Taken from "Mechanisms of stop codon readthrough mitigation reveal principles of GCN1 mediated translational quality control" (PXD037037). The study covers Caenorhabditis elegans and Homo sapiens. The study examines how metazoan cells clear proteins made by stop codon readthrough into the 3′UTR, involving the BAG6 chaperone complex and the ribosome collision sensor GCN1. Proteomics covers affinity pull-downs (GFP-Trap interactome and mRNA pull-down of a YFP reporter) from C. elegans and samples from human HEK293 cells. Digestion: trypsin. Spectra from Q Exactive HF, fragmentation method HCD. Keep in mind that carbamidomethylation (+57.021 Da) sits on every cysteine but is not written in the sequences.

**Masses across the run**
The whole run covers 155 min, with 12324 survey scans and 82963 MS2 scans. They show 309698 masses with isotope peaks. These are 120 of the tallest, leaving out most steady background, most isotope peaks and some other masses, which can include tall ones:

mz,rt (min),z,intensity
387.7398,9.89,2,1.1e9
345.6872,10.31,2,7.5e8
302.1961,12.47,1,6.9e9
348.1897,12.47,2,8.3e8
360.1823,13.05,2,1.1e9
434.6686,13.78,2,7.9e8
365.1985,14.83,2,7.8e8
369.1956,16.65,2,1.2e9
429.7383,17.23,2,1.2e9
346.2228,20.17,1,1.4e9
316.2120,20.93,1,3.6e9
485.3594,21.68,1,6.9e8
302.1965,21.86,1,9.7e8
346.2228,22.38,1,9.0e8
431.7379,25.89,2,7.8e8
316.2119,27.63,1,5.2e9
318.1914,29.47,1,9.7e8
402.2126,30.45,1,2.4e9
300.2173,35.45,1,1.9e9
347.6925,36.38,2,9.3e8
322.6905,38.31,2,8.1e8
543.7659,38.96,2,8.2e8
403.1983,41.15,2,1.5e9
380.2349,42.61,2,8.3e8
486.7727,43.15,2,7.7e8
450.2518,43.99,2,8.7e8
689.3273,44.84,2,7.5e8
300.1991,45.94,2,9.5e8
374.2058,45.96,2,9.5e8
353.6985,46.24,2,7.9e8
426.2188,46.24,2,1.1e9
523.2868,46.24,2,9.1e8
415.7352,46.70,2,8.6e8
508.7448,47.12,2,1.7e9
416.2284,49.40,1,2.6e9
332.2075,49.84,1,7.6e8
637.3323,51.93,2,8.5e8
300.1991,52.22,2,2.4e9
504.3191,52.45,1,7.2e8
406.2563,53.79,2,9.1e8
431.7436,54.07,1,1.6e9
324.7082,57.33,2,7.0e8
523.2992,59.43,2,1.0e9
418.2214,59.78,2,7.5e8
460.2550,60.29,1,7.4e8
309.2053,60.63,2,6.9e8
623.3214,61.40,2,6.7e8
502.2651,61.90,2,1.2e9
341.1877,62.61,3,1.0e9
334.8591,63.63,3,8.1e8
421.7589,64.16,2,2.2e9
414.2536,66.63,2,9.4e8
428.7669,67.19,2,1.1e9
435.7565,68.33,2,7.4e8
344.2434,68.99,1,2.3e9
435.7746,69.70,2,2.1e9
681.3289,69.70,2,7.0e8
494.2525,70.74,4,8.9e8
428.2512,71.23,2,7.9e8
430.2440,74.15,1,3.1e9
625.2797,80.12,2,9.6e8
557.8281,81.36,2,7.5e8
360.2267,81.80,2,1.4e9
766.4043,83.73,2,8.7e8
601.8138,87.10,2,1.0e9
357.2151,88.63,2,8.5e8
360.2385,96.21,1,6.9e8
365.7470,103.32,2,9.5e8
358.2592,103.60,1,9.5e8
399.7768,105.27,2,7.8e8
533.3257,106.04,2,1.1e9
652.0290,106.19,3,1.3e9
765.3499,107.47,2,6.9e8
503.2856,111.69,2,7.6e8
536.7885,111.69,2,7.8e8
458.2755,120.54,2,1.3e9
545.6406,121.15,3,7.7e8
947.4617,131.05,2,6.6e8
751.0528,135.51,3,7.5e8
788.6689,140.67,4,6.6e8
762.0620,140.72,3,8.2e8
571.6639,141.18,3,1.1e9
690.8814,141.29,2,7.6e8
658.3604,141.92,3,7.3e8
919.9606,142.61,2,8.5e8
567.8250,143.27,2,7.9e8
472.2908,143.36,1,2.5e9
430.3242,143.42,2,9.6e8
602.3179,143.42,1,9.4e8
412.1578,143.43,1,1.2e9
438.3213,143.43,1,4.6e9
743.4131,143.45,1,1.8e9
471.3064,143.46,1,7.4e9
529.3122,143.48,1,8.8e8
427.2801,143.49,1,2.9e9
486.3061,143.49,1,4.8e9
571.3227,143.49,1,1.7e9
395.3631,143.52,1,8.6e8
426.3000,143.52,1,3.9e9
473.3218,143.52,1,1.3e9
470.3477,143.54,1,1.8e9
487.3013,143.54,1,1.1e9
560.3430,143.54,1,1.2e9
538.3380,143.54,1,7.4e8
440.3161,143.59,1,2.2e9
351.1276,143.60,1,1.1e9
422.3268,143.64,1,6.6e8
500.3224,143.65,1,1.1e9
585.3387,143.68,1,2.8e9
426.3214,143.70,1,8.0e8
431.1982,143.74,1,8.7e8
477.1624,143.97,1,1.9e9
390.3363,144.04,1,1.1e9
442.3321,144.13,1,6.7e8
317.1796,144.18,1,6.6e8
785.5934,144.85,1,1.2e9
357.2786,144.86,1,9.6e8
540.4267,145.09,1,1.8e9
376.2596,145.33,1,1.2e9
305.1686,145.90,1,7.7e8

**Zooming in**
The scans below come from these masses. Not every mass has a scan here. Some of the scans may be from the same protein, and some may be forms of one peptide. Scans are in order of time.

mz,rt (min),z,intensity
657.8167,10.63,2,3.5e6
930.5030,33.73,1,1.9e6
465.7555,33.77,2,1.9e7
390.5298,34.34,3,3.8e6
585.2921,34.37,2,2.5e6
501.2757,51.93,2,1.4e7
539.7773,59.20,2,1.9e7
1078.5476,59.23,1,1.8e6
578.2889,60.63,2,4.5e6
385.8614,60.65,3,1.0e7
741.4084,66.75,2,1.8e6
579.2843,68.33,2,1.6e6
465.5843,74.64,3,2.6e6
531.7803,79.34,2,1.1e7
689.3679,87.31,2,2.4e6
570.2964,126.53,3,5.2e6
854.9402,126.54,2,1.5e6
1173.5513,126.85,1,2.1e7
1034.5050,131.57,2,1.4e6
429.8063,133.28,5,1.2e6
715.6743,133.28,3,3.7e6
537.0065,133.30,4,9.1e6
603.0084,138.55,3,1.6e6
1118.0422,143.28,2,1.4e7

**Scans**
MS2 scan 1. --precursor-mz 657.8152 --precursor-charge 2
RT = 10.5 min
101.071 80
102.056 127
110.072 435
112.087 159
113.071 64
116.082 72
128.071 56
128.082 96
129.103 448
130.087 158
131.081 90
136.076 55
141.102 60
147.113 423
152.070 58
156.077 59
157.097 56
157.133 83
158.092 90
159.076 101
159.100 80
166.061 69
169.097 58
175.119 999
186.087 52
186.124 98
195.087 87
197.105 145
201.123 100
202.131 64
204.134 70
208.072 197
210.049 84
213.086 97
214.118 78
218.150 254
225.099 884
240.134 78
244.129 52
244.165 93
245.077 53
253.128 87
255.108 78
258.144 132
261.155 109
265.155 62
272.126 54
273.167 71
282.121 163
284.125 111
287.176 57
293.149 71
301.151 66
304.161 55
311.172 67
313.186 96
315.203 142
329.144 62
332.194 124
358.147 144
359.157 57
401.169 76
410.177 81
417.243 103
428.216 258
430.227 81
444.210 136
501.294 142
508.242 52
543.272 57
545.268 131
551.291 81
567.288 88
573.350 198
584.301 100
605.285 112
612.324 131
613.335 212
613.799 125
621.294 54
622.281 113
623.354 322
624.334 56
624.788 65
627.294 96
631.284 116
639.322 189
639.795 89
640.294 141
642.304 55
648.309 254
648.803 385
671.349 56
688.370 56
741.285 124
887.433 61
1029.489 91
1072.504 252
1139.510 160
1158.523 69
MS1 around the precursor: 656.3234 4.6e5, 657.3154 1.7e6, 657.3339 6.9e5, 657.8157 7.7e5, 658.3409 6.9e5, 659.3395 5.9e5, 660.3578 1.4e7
Suggested sequence: SHGQSEDRLER isolated at M+1
Match probability: 99%
Assigned peaks: immonium Q (101.071); immonium E (102.056); immonium H (110.072); immonium R-NH3 (112.087); y_1-NH3 (158.092); y_1 (175.119); a_2 (197.105); b_2 (225.099); b_3 (282.121); y_2 (304.161); b_4 (410.177); y_3 (417.243); y_7-NH3^2 (444.210); y_8-NH3^2 (508.242); y_9^2 (545.268); y_4 (573.350); y_10-NH3^2 (605.285); y_10^2 (613.799); p-H2O^2 (648.309); p-NH3^2 (648.803); y_5-NH3 (671.349); y_5 (688.370); b_7 (741.285); y_7-NH3 (887.433); y_9-NH3 (1072.504); b_10 (1139.510)

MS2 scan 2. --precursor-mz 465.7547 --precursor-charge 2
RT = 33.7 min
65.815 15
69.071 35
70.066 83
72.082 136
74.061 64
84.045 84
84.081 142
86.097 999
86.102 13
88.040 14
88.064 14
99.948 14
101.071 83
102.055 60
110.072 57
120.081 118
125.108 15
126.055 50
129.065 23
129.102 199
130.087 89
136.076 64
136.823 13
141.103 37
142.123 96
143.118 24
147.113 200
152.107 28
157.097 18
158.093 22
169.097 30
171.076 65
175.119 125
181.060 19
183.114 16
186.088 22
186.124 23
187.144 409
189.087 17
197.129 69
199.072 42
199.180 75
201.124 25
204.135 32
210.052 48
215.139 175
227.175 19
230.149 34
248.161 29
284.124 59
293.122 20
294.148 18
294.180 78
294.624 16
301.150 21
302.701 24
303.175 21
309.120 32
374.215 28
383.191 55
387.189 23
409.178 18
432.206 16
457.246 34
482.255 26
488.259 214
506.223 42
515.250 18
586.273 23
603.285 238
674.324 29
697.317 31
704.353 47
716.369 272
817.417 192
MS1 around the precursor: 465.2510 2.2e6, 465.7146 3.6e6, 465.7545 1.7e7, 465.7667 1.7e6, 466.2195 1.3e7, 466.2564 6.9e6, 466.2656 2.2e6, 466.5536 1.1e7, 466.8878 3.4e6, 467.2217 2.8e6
Suggested sequence: ITIDNAQR
Match probability: 99%
Assigned peaks: immonium T (74.061); immonium Q-NH3 (84.045); immonium L/I (86.097); immonium D (88.040); immonium Q (101.071); y_1-NH3 (158.093); y_1 (175.119); NA internal (186.088); a_2 (187.144); b_2-H2O (197.129); b_2 (215.139); y_2 (303.175); y_3 (374.215); y_4 (488.259); y_5 (603.285); y_6 (716.369); y_7 (817.417)

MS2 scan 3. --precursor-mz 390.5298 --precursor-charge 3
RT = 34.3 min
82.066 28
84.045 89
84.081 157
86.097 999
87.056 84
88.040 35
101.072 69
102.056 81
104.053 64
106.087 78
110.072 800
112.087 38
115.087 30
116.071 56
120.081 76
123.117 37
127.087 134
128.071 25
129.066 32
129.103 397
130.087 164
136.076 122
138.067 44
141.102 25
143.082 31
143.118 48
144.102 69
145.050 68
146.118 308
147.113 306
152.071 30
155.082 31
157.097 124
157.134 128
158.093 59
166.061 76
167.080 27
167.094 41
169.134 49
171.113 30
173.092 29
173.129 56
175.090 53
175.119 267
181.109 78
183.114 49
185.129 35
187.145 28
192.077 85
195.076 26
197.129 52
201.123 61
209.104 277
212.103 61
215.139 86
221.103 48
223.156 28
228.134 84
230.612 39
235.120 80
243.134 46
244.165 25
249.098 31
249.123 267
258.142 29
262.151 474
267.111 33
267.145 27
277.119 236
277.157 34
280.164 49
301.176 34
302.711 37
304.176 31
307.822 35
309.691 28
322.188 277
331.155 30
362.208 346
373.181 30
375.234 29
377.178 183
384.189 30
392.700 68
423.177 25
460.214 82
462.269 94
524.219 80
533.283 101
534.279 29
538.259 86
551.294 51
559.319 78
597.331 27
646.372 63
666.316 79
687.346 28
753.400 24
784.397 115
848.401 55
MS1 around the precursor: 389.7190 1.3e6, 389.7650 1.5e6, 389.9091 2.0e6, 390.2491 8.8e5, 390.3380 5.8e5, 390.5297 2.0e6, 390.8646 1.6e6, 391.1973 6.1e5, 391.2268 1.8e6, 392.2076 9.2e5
Suggested sequence: LAHPNLM[+15.9949]DSR
Match probability: 99%
Assigned peaks: immonium L/I (86.097); immonium N (87.056); immonium D (88.040); immonium M (104.053); immonium H (110.072); immonium R-NH3 (112.087); a_2 (157.134); y_1-NH3 (158.093); y_1 (175.119); b_2 (185.129); b_5-H2O^2 (258.142); y_2 (262.151); b_5^2 (267.145); b_3-H2O (304.176); b_3 (322.188); y_3 (377.178); y_4-CH4SO (460.214); y_4 (524.219); b_5 (533.283); b_6 (646.372); y_6-CH4SO (687.346); y_7-CH4SO (784.397); y_7 (848.401)

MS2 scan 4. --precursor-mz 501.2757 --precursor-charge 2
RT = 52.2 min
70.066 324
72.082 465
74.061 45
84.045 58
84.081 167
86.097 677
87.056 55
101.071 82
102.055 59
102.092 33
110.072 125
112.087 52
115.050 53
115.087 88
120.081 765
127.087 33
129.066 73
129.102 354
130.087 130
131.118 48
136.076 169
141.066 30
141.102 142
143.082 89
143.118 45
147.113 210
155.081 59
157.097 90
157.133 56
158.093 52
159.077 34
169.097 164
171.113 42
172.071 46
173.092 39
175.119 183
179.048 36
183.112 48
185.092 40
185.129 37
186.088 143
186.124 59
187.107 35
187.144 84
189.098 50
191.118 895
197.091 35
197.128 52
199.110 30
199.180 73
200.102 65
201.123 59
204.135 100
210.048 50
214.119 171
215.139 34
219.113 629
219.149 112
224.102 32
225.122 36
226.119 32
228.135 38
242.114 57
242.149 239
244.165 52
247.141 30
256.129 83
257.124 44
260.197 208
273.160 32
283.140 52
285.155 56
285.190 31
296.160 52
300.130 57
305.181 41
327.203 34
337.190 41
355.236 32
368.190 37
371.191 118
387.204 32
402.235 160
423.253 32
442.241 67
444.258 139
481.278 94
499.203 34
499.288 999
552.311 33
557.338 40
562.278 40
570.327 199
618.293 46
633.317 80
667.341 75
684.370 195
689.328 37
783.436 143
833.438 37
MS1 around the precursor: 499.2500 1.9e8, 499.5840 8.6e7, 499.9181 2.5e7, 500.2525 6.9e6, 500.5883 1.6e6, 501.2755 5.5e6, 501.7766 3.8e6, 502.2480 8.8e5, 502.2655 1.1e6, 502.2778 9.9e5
Suggested sequence: AFVNAPPTGK
Match probability: 99%
Assigned peaks: immonium P (70.066); immonium V (72.082); immonium T (74.061); immonium K-NH3 (84.081); immonium N (87.056); immonium F (120.081); y_1-H2O (129.102); y_1-NH3 (130.087); TG-H2O internal (141.066); AP-CO internal (141.102); y_1 (147.113); NA-CO internal (158.093); TG internal (159.077); AP internal (169.097); NA internal (186.088); y_2-H2O (186.124); y_2-NH3 (187.107); a_2 (191.118); y_2 (204.135); VN internal (214.119); b_2 (219.113); PTG internal (256.129); NAP internal (283.140); VNA internal (285.155); PPT internal (296.160); y_3 (305.181); y_4 (402.235); y_5-H2O (481.278); y_5 (499.288); y_6-H2O (552.311); y_6 (570.327); y_7-NH3 (667.341); y_7 (684.370); y_8 (783.436)

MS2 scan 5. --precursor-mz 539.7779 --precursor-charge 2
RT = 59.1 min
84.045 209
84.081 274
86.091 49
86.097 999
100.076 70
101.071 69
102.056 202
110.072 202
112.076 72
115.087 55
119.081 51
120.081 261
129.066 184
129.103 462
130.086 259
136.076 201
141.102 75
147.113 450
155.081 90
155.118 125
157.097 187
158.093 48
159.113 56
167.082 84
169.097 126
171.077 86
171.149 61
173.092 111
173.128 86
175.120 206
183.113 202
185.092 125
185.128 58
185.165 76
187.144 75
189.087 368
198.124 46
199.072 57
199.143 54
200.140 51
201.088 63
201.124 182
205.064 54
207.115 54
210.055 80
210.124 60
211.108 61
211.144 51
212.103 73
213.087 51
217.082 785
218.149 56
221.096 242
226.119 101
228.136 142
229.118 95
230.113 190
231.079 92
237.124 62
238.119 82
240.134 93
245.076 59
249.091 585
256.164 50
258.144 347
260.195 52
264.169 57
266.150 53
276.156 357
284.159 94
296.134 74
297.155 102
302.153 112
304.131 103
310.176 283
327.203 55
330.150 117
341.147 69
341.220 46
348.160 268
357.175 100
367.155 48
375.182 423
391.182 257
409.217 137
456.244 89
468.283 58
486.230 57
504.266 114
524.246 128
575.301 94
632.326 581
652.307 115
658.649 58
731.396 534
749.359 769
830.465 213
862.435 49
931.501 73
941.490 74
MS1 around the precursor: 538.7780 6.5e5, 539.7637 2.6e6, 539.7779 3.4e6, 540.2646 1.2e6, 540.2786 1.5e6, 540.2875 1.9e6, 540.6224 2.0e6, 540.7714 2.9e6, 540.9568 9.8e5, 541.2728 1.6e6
Suggested sequence: M[+15.9949]TVVGALDEK
Match probability: 99%
Assigned peaks: immonium E-H2O (84.045); immonium K-NH3 (84.081); immonium L/I (86.097); immonium E (102.056); y_1-H2O (129.103); y_1-NH3 (130.086); y_1 (147.113); b_2-CH4SO (185.092); a_2 (221.096); VGA internal (228.136); b_2-H2O (231.079); b_2 (249.091); VVG internal (256.164); y_2-H2O (258.144); y_2 (276.156); b_3-CH4SO (284.159); VVGA internal (327.203); b_3-H2O (330.150); VGAL internal (341.220); b_3 (348.160); GALD internal (357.175); y_3 (391.182); y_4 (504.266); y_5 (575.301); y_6 (632.326); y_7 (731.396); y_8 (830.465); y_9 (931.501)

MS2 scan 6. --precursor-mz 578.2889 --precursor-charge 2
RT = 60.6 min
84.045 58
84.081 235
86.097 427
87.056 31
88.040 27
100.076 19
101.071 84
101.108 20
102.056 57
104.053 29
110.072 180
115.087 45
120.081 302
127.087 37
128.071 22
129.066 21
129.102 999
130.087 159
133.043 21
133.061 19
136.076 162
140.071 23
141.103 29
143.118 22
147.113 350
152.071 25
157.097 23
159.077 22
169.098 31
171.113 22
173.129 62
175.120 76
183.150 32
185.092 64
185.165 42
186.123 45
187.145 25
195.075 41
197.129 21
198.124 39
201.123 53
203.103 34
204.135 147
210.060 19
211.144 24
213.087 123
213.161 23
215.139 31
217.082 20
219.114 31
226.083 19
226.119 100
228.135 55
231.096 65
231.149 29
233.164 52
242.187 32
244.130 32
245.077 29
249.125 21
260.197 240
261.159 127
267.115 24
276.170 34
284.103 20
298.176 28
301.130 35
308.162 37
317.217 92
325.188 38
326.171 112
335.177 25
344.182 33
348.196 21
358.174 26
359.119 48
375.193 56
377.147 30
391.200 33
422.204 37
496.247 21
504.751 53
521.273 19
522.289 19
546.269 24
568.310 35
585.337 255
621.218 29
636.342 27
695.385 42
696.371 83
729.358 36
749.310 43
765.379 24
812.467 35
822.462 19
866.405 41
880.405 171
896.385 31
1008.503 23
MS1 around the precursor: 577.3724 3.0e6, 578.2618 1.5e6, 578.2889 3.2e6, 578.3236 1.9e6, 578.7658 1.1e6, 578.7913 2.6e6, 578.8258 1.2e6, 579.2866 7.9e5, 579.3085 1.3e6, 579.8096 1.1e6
Suggested sequence: FKDENFDLK
Match probability: 99%
Assigned peaks: immonium E-H2O (84.045); immonium K-NH3 (84.081); immonium L/I (86.097); immonium N (87.056); immonium D (88.040); immonium K (101.108); immonium E (102.056); immonium F (120.081); y_1-H2O (129.102); y_1-NH3 (130.087); y_1 (147.113); y_2-H2O (242.187); y_2 (260.197); b_2 (276.170); DEN internal (359.119); NFD internal (377.147); b_3 (391.200); y_8-NH3^2 (496.247); y_8^2 (504.751); y_4 (522.289); y_5 (636.342); y_6 (765.379); y_7 (880.405); b_7 (896.385); y_8 (1008.503)

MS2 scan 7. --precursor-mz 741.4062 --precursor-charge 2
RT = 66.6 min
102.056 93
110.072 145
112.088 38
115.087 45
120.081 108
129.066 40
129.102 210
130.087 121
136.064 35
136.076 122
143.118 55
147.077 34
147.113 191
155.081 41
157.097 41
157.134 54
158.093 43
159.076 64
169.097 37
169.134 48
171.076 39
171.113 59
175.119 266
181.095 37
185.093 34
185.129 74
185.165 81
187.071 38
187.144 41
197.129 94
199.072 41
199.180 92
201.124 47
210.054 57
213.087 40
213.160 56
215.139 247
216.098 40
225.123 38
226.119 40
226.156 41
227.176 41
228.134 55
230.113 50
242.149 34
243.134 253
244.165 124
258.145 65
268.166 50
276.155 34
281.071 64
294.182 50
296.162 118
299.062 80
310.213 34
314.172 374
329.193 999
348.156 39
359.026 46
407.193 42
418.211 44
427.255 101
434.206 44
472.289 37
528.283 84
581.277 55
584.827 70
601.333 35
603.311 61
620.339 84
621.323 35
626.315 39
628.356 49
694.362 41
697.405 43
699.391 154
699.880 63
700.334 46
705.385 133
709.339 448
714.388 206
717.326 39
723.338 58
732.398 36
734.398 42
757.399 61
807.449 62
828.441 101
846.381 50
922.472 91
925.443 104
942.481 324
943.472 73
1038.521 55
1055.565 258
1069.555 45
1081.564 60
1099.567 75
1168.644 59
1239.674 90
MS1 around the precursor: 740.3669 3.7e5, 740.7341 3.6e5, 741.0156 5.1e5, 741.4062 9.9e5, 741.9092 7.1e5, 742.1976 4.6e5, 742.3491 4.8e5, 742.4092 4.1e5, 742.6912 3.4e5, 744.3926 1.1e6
Suggested sequence: ELALINAENRNPK
Match probability: 99%
Assigned peaks: a_1 (102.056); immonium R-NH3 (112.088); y_1-H2O (129.102); y_1-NH3 (130.087); y_1 (147.113); a_2 (215.139); b_2-H2O (225.123); y_2-H2O (226.156); b_2 (243.134); y_2 (244.165); b_3-H2O (296.162); b_3 (314.172); b_4 (427.255); y_9^2 (528.283); y_10^2 (584.827); y_11^2 (620.339); y_5 (628.356); p-H2O^2 (732.398); y_6 (757.399); y_7 (828.441); y_8-NH3 (925.443); y_8 (942.481); y_9-NH3 (1038.521); y_9 (1055.565); y_10 (1168.644); y_11 (1239.674)

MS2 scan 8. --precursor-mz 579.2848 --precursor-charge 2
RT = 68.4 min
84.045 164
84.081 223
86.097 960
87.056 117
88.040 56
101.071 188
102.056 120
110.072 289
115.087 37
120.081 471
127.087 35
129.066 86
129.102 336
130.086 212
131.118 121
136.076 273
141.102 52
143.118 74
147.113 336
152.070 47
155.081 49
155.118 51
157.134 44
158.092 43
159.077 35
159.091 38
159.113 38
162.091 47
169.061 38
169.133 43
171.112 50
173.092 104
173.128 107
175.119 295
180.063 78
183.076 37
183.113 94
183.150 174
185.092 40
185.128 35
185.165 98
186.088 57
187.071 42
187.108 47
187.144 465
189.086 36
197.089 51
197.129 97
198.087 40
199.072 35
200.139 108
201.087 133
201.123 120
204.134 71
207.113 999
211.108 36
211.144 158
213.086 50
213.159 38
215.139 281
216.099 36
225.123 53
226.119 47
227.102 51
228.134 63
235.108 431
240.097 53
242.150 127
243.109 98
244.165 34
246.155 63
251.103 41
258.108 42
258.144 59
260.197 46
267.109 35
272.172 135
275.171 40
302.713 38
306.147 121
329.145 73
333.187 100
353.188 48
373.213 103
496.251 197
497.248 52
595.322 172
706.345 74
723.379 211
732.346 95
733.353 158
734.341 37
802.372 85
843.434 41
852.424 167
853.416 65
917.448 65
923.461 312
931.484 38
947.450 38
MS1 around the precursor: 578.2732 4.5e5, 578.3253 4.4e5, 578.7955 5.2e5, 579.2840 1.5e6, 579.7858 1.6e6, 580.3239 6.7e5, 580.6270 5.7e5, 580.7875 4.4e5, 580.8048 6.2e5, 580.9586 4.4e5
Suggested sequence: SFAEQVYSAR
Match probability: 99%
Assigned peaks: immonium E-H2O (84.045); immonium Q (101.071); immonium E (102.056); immonium F (120.081); immonium Y (136.076); y_1-NH3 (158.092); y_1 (175.119); a_2 (207.113); b_2 (235.108); y_2 (246.155); b_3 (306.147); AEQ internal (329.145); y_3 (333.187); y_6-H2O^2 (353.188); y_4 (496.251); y_5 (595.322); y_6-NH3 (706.345); y_6 (723.379); y_7 (852.424); y_8 (923.461)

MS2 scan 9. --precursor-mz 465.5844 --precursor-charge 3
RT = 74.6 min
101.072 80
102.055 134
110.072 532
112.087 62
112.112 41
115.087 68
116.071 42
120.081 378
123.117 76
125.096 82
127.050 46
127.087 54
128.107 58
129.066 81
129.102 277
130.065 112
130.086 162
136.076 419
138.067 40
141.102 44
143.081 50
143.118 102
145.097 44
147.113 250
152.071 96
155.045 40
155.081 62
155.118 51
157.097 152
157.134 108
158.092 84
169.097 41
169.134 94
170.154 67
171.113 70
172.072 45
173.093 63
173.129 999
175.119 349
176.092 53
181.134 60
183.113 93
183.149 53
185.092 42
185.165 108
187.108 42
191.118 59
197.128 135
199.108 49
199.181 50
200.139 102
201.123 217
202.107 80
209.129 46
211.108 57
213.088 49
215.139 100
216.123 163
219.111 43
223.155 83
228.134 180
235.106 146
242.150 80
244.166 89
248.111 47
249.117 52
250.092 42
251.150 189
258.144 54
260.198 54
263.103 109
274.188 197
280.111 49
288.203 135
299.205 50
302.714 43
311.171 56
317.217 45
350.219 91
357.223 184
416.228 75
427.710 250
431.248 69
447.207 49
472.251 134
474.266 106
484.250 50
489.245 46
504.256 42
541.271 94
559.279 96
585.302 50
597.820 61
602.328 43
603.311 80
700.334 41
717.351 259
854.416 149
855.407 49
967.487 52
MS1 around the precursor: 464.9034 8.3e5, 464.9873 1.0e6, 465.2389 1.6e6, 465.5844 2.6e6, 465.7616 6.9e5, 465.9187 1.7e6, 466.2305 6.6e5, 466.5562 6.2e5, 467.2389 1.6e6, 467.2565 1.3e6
Suggested sequence: SLINLHNEAEVR
Match probability: 99%
Assigned peaks: immonium E (102.055); immonium H (110.072); immonium R-NH3 (112.087); y_1-NH3 (158.092); a_2 (173.129); y_1 (175.119); b_2-H2O (183.113); b_2 (201.123); y_2 (274.188); y_7^2 (427.710); y_4 (474.266); y_8^2 (484.250); y_9^2 (541.271); y_5-H2O (585.302); y_10^2 (597.820); y_5 (603.311); y_6-NH3 (700.334); y_6 (717.351); y_7 (854.416); y_8 (967.487)

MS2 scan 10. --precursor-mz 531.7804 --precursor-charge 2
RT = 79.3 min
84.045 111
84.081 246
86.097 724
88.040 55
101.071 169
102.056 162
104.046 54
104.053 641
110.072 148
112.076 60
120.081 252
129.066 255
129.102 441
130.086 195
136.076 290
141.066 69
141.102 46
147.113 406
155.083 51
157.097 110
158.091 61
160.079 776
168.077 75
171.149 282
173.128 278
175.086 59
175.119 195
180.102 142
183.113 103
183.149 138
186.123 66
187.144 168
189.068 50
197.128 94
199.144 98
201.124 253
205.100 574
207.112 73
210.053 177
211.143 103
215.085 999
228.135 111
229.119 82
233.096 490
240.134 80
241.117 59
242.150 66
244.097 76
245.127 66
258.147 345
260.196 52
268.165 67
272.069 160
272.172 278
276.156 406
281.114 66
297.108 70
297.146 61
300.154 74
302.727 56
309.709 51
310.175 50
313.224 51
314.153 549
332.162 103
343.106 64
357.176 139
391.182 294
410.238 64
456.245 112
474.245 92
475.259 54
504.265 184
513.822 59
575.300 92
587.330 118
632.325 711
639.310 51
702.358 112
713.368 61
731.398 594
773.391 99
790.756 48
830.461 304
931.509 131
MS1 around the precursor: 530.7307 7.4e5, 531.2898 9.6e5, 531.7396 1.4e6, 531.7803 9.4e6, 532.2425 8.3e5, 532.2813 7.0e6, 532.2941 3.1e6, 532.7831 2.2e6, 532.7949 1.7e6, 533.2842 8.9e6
Relative to scan 5, this peptide measures about 16.00 Da lighter. Recurring here: scan 5's y_2, y_3, y_4, y_5, y_6, y_7, y_8 and y_9. Shifted by that mass: that scan's b_2 to 233.096, b_3 to 332.162.
Suggested sequence: MTVVGALDEK
Match probability: 99%
Assigned peaks: immonium E-H2O (84.045); immonium K-NH3 (84.081); immonium L/I (86.097); immonium D (88.040); GA-CO internal (101.071); immonium E (102.056); immonium M (104.053); GA internal (129.066); y_1-H2O (129.102); y_1-NH3 (130.086); y_1 (147.113); VG internal (157.097); VV-CO internal (171.149); TV-CO internal (173.128); TV-H2O internal (183.113); VV internal (199.144); TV internal (201.124); a_2 (205.100); b_2-H2O (215.085); VGA internal (228.135); LD internal (229.119); b_2 (233.096); GAL internal (242.150); y_2-H2O (258.147); y_2 (276.156); ALD internal (300.154); b_3-H2O (314.153); b_3 (332.162); GALD internal (357.176); y_3 (391.182); y_4 (504.265); y_5 (575.300); y_6 (632.325); y_7 (731.398); y_8 (830.461); y_9 (931.509)

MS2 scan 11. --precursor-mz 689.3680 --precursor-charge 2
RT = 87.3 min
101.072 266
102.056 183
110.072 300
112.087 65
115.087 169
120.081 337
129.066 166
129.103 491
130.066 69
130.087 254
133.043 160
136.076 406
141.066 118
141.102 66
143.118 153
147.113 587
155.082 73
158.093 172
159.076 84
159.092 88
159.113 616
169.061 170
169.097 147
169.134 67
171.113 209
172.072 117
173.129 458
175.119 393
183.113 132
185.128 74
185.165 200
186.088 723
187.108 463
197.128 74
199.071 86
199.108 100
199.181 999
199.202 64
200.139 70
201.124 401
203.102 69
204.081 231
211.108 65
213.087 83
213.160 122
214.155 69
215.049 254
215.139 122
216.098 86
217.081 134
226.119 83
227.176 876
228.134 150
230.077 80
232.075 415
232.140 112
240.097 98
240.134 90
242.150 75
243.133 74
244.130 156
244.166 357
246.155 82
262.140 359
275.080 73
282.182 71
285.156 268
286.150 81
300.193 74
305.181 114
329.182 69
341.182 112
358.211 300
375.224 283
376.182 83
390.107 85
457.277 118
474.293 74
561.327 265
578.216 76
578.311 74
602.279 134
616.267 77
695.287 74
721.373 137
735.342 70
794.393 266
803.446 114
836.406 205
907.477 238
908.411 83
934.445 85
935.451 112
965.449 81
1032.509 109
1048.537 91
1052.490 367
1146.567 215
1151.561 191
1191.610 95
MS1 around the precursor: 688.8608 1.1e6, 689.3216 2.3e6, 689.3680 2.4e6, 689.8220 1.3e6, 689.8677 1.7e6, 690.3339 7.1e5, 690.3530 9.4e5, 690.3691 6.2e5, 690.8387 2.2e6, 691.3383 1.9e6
Suggested sequence: LLVSEDTYVNPK
Match probability: 99%
Assigned peaks: immonium E (102.056); y_1-H2O (129.103); y_1-NH3 (130.087); immonium Y (136.076); y_1 (147.113); a_2 (199.181); b_2 (227.176); y_2 (244.166); LVS-H2O internal (282.182); LVS internal (300.193); y_3-NH3 (341.182); y_3 (358.211); y_4 (457.277); y_8 (965.449); y_9 (1052.490); y_10 (1151.561)

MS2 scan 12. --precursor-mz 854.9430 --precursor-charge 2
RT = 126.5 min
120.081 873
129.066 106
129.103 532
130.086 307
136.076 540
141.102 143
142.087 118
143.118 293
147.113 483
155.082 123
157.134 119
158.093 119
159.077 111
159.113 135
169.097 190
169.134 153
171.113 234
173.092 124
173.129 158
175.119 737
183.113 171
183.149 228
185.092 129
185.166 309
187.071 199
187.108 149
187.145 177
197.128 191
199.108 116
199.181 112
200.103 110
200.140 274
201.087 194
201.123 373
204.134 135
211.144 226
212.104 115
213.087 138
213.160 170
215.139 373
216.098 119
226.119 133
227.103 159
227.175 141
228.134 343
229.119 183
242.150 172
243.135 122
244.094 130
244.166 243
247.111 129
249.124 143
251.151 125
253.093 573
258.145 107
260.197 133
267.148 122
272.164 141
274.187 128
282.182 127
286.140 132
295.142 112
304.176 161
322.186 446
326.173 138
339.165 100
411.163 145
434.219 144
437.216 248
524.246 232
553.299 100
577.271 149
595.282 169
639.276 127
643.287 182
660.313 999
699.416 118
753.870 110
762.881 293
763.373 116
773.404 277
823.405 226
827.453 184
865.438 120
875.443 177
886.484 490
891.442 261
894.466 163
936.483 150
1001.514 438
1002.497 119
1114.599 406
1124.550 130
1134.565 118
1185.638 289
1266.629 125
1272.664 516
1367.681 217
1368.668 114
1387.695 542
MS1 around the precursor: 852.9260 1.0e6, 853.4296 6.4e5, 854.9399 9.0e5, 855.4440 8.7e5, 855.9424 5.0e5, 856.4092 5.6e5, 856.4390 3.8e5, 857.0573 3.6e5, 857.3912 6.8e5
Suggested sequence: ALHDSALDLIPEVCR
Match probability: 99%
Assigned peaks: a_2 (157.134); y_1-NH3 (158.093); y_1 (175.119); SAL internal (272.164); b_3-H2O (304.176); b_3 (322.186); PEV internal (326.173); HDSA internal (411.163); y_3 (434.219); b_4 (437.216); b_5 (524.246); b_6-H2O (577.271); b_6 (595.282); y_5-NH3 (643.287); y_5 (660.313); y_13-H2O^2 (753.870); y_13^2 (762.881); y_6 (773.404); b_8 (823.405); y_7 (886.484); b_9 (936.483); y_8 (1001.514); y_9 (1114.599); y_10 (1185.638); y_11 (1272.664); y_12 (1387.695)

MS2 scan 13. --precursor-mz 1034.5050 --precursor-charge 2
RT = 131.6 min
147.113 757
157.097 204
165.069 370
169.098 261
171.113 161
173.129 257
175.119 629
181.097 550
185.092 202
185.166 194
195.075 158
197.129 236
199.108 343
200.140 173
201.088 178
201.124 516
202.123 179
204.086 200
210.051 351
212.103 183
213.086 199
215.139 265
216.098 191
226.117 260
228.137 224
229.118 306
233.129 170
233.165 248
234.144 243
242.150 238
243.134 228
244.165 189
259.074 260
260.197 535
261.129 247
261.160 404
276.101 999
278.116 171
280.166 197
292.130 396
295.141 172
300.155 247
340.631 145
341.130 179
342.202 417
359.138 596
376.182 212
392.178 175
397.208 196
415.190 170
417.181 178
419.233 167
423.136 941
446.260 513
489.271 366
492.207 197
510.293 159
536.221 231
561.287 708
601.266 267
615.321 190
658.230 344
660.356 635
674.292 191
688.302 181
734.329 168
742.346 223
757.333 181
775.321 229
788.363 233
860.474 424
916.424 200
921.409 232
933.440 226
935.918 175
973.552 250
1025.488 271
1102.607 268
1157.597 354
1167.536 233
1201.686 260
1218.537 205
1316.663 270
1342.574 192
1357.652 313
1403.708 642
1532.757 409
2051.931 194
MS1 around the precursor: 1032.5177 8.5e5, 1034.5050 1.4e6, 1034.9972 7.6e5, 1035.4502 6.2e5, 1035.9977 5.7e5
Suggested sequence: M[+15.9949]QM[+15.9949]LESDVEITVVDGELK
Match probability: 90%
Assigned peaks: y_1 (147.113); b_2-CH4SO (212.103); b_2-NH3 (259.074); y_2 (260.197); b_2 (276.101); GEL internal (300.155); VEI internal (342.202); b_3-CH4SO (359.138); b_3 (423.136); y_4 (446.260); b_4 (536.221); y_5 (561.287); b_5-CH4SO (601.266); y_6 (660.356); b_6-CH4SO (688.302); y_8 (860.474); y_9 (973.552); p-H2O^2 (1025.488); y_10 (1102.607); y_13 (1403.708); y_14 (1532.757)

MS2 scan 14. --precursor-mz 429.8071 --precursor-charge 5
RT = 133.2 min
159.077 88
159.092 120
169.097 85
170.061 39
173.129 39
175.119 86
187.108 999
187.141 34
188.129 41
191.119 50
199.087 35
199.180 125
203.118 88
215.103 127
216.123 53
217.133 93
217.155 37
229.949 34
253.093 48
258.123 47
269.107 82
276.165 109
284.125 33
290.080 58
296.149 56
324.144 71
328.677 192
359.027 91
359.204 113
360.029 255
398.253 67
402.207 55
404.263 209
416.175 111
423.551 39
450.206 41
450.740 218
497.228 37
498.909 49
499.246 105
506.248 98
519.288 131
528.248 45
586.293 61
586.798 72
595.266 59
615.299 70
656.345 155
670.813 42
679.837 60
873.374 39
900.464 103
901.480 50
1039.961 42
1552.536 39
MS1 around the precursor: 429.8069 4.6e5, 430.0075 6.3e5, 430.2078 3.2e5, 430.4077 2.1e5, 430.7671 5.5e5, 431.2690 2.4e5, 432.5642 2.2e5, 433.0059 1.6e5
Suggested sequence: DVSAFMHWAAEPFHDTRK
Match probability: 99%
Assigned peaks: SA internal (159.077); immonium W (159.092); a_2 (187.108); b_2 (215.103); HD internal (253.093); WA internal (258.123); MH internal (269.107); b_3-H2O (284.125); HW-CO internal (296.149); HW internal (324.144); y_5^2 (328.677); y_6^2 (402.207); y_3 (404.263); FMH internal (416.175); y_7^2 (450.740); y_12^3 (498.909); y_8-H2O^2 (506.248); y_4 (519.288); y_10^2 (586.293); y_10^2 13C (586.798); y_15^3 (615.299); y_5 (656.345); y_11-NH3^2 (670.813); y_7 (900.464)

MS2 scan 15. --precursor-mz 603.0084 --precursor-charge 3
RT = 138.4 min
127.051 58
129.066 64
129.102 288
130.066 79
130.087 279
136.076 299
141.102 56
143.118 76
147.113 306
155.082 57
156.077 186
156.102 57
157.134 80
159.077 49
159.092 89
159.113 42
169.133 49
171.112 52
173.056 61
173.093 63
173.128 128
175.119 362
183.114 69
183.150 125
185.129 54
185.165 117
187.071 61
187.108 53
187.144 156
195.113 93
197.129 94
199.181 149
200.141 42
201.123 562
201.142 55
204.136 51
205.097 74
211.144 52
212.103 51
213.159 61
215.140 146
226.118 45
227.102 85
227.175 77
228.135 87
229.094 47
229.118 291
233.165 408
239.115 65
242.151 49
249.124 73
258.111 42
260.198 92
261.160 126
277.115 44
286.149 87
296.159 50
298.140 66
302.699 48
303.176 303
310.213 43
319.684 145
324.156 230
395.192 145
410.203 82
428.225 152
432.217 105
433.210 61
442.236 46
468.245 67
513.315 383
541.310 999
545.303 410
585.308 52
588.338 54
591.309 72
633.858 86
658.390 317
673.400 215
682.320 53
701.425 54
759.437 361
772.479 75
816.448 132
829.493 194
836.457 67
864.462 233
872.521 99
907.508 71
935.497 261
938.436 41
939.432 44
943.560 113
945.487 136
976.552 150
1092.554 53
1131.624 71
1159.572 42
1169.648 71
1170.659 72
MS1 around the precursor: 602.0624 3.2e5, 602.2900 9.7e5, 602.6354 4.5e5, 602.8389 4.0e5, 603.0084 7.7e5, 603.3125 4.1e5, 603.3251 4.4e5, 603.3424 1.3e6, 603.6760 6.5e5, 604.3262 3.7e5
Suggested sequence: RDGVIPPEALTIIEQR
Match probability: 99%
Assigned peaks: b_3-H2O^2 (156.077); y_1 (175.119); y_2-NH3 (286.149); PEA internal (298.140); y_2 (303.176); VIP internal (310.213); b_6^2 (319.684); PPE internal (324.156); PPEA internal (395.192); b_4 (428.225); y_3 (432.217); a_5 (513.315); b_5 (541.310); y_4 (545.303); y_11^2 (633.858); y_5 (658.390); y_6 (759.437); b_8 (864.462); y_7 (872.521); b_9 (935.497); y_8 (943.560); b_11-H2O (1131.624); y_10 (1169.648); y_10 13C (1170.659)

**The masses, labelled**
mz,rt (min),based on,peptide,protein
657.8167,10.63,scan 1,SHGQSEDRLER isolated at M+1,rop-1
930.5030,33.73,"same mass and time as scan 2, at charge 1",ITIDNAQR,rop-1
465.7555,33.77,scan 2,ITIDNAQR,rop-1
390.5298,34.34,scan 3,LAHPNLM[+15.9949]DSR,rop-1
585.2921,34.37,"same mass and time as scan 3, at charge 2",LAHPNLM[+15.9949]DSR,rop-1
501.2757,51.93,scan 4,AFVNAPPTGK,rop-1
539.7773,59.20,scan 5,M[+15.9949]TVVGALDEK,rop-1
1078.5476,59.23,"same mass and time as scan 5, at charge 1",M[+15.9949]TVVGALDEK,rop-1
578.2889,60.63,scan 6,FKDENFDLK,cyn-1
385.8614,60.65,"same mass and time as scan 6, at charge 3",FKDENFDLK,cyn-1
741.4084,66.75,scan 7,ELALINAENRNPK,rop-1
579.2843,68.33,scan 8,SFAEQVYSAR,fbxl-2
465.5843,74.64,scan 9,SLINLHNEAEVR,rop-1
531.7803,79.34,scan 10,MTVVGALDEK,rop-1
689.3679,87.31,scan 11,LLVSEDTYVNPK,fbxl-2
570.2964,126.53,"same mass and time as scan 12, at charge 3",ALHDSALDLIPEVCR,rop-1
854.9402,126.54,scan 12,ALHDSALDLIPEVCR,rop-1
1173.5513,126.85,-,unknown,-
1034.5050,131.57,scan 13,M[+15.9949]QM[+15.9949]LESDVEITVVDGELK,rop-1
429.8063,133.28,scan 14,DVSAFMHWAAEPFHDTRK,cyc-1
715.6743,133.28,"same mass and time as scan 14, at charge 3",DVSAFMHWAAEPFHDTRK,cyc-1
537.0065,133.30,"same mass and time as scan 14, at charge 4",DVSAFMHWAAEPFHDTRK,cyc-1
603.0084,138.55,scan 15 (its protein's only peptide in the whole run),RDGVIPPEALTIIEQR,sas-5 (rests on one peptide)
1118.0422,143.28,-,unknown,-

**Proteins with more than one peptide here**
- Scans 1, 2, 3, 4, 5, 7, 9, 10, 12 and 13: 9 peptides of RNA-binding protein RO60 (rop-1, Q27274). These scans cover residues 32-49, 100-107, 123-135, 172-186, 257-277, 394-403, 464-473 and 504-515 of its 643 residues.
- Scans 8 and 11: 2 peptides of F-box domain-containing protein (fbxl-2, A0ACB1F2I9). These scans cover residues 352-363 and 390-399 of its 622 residues.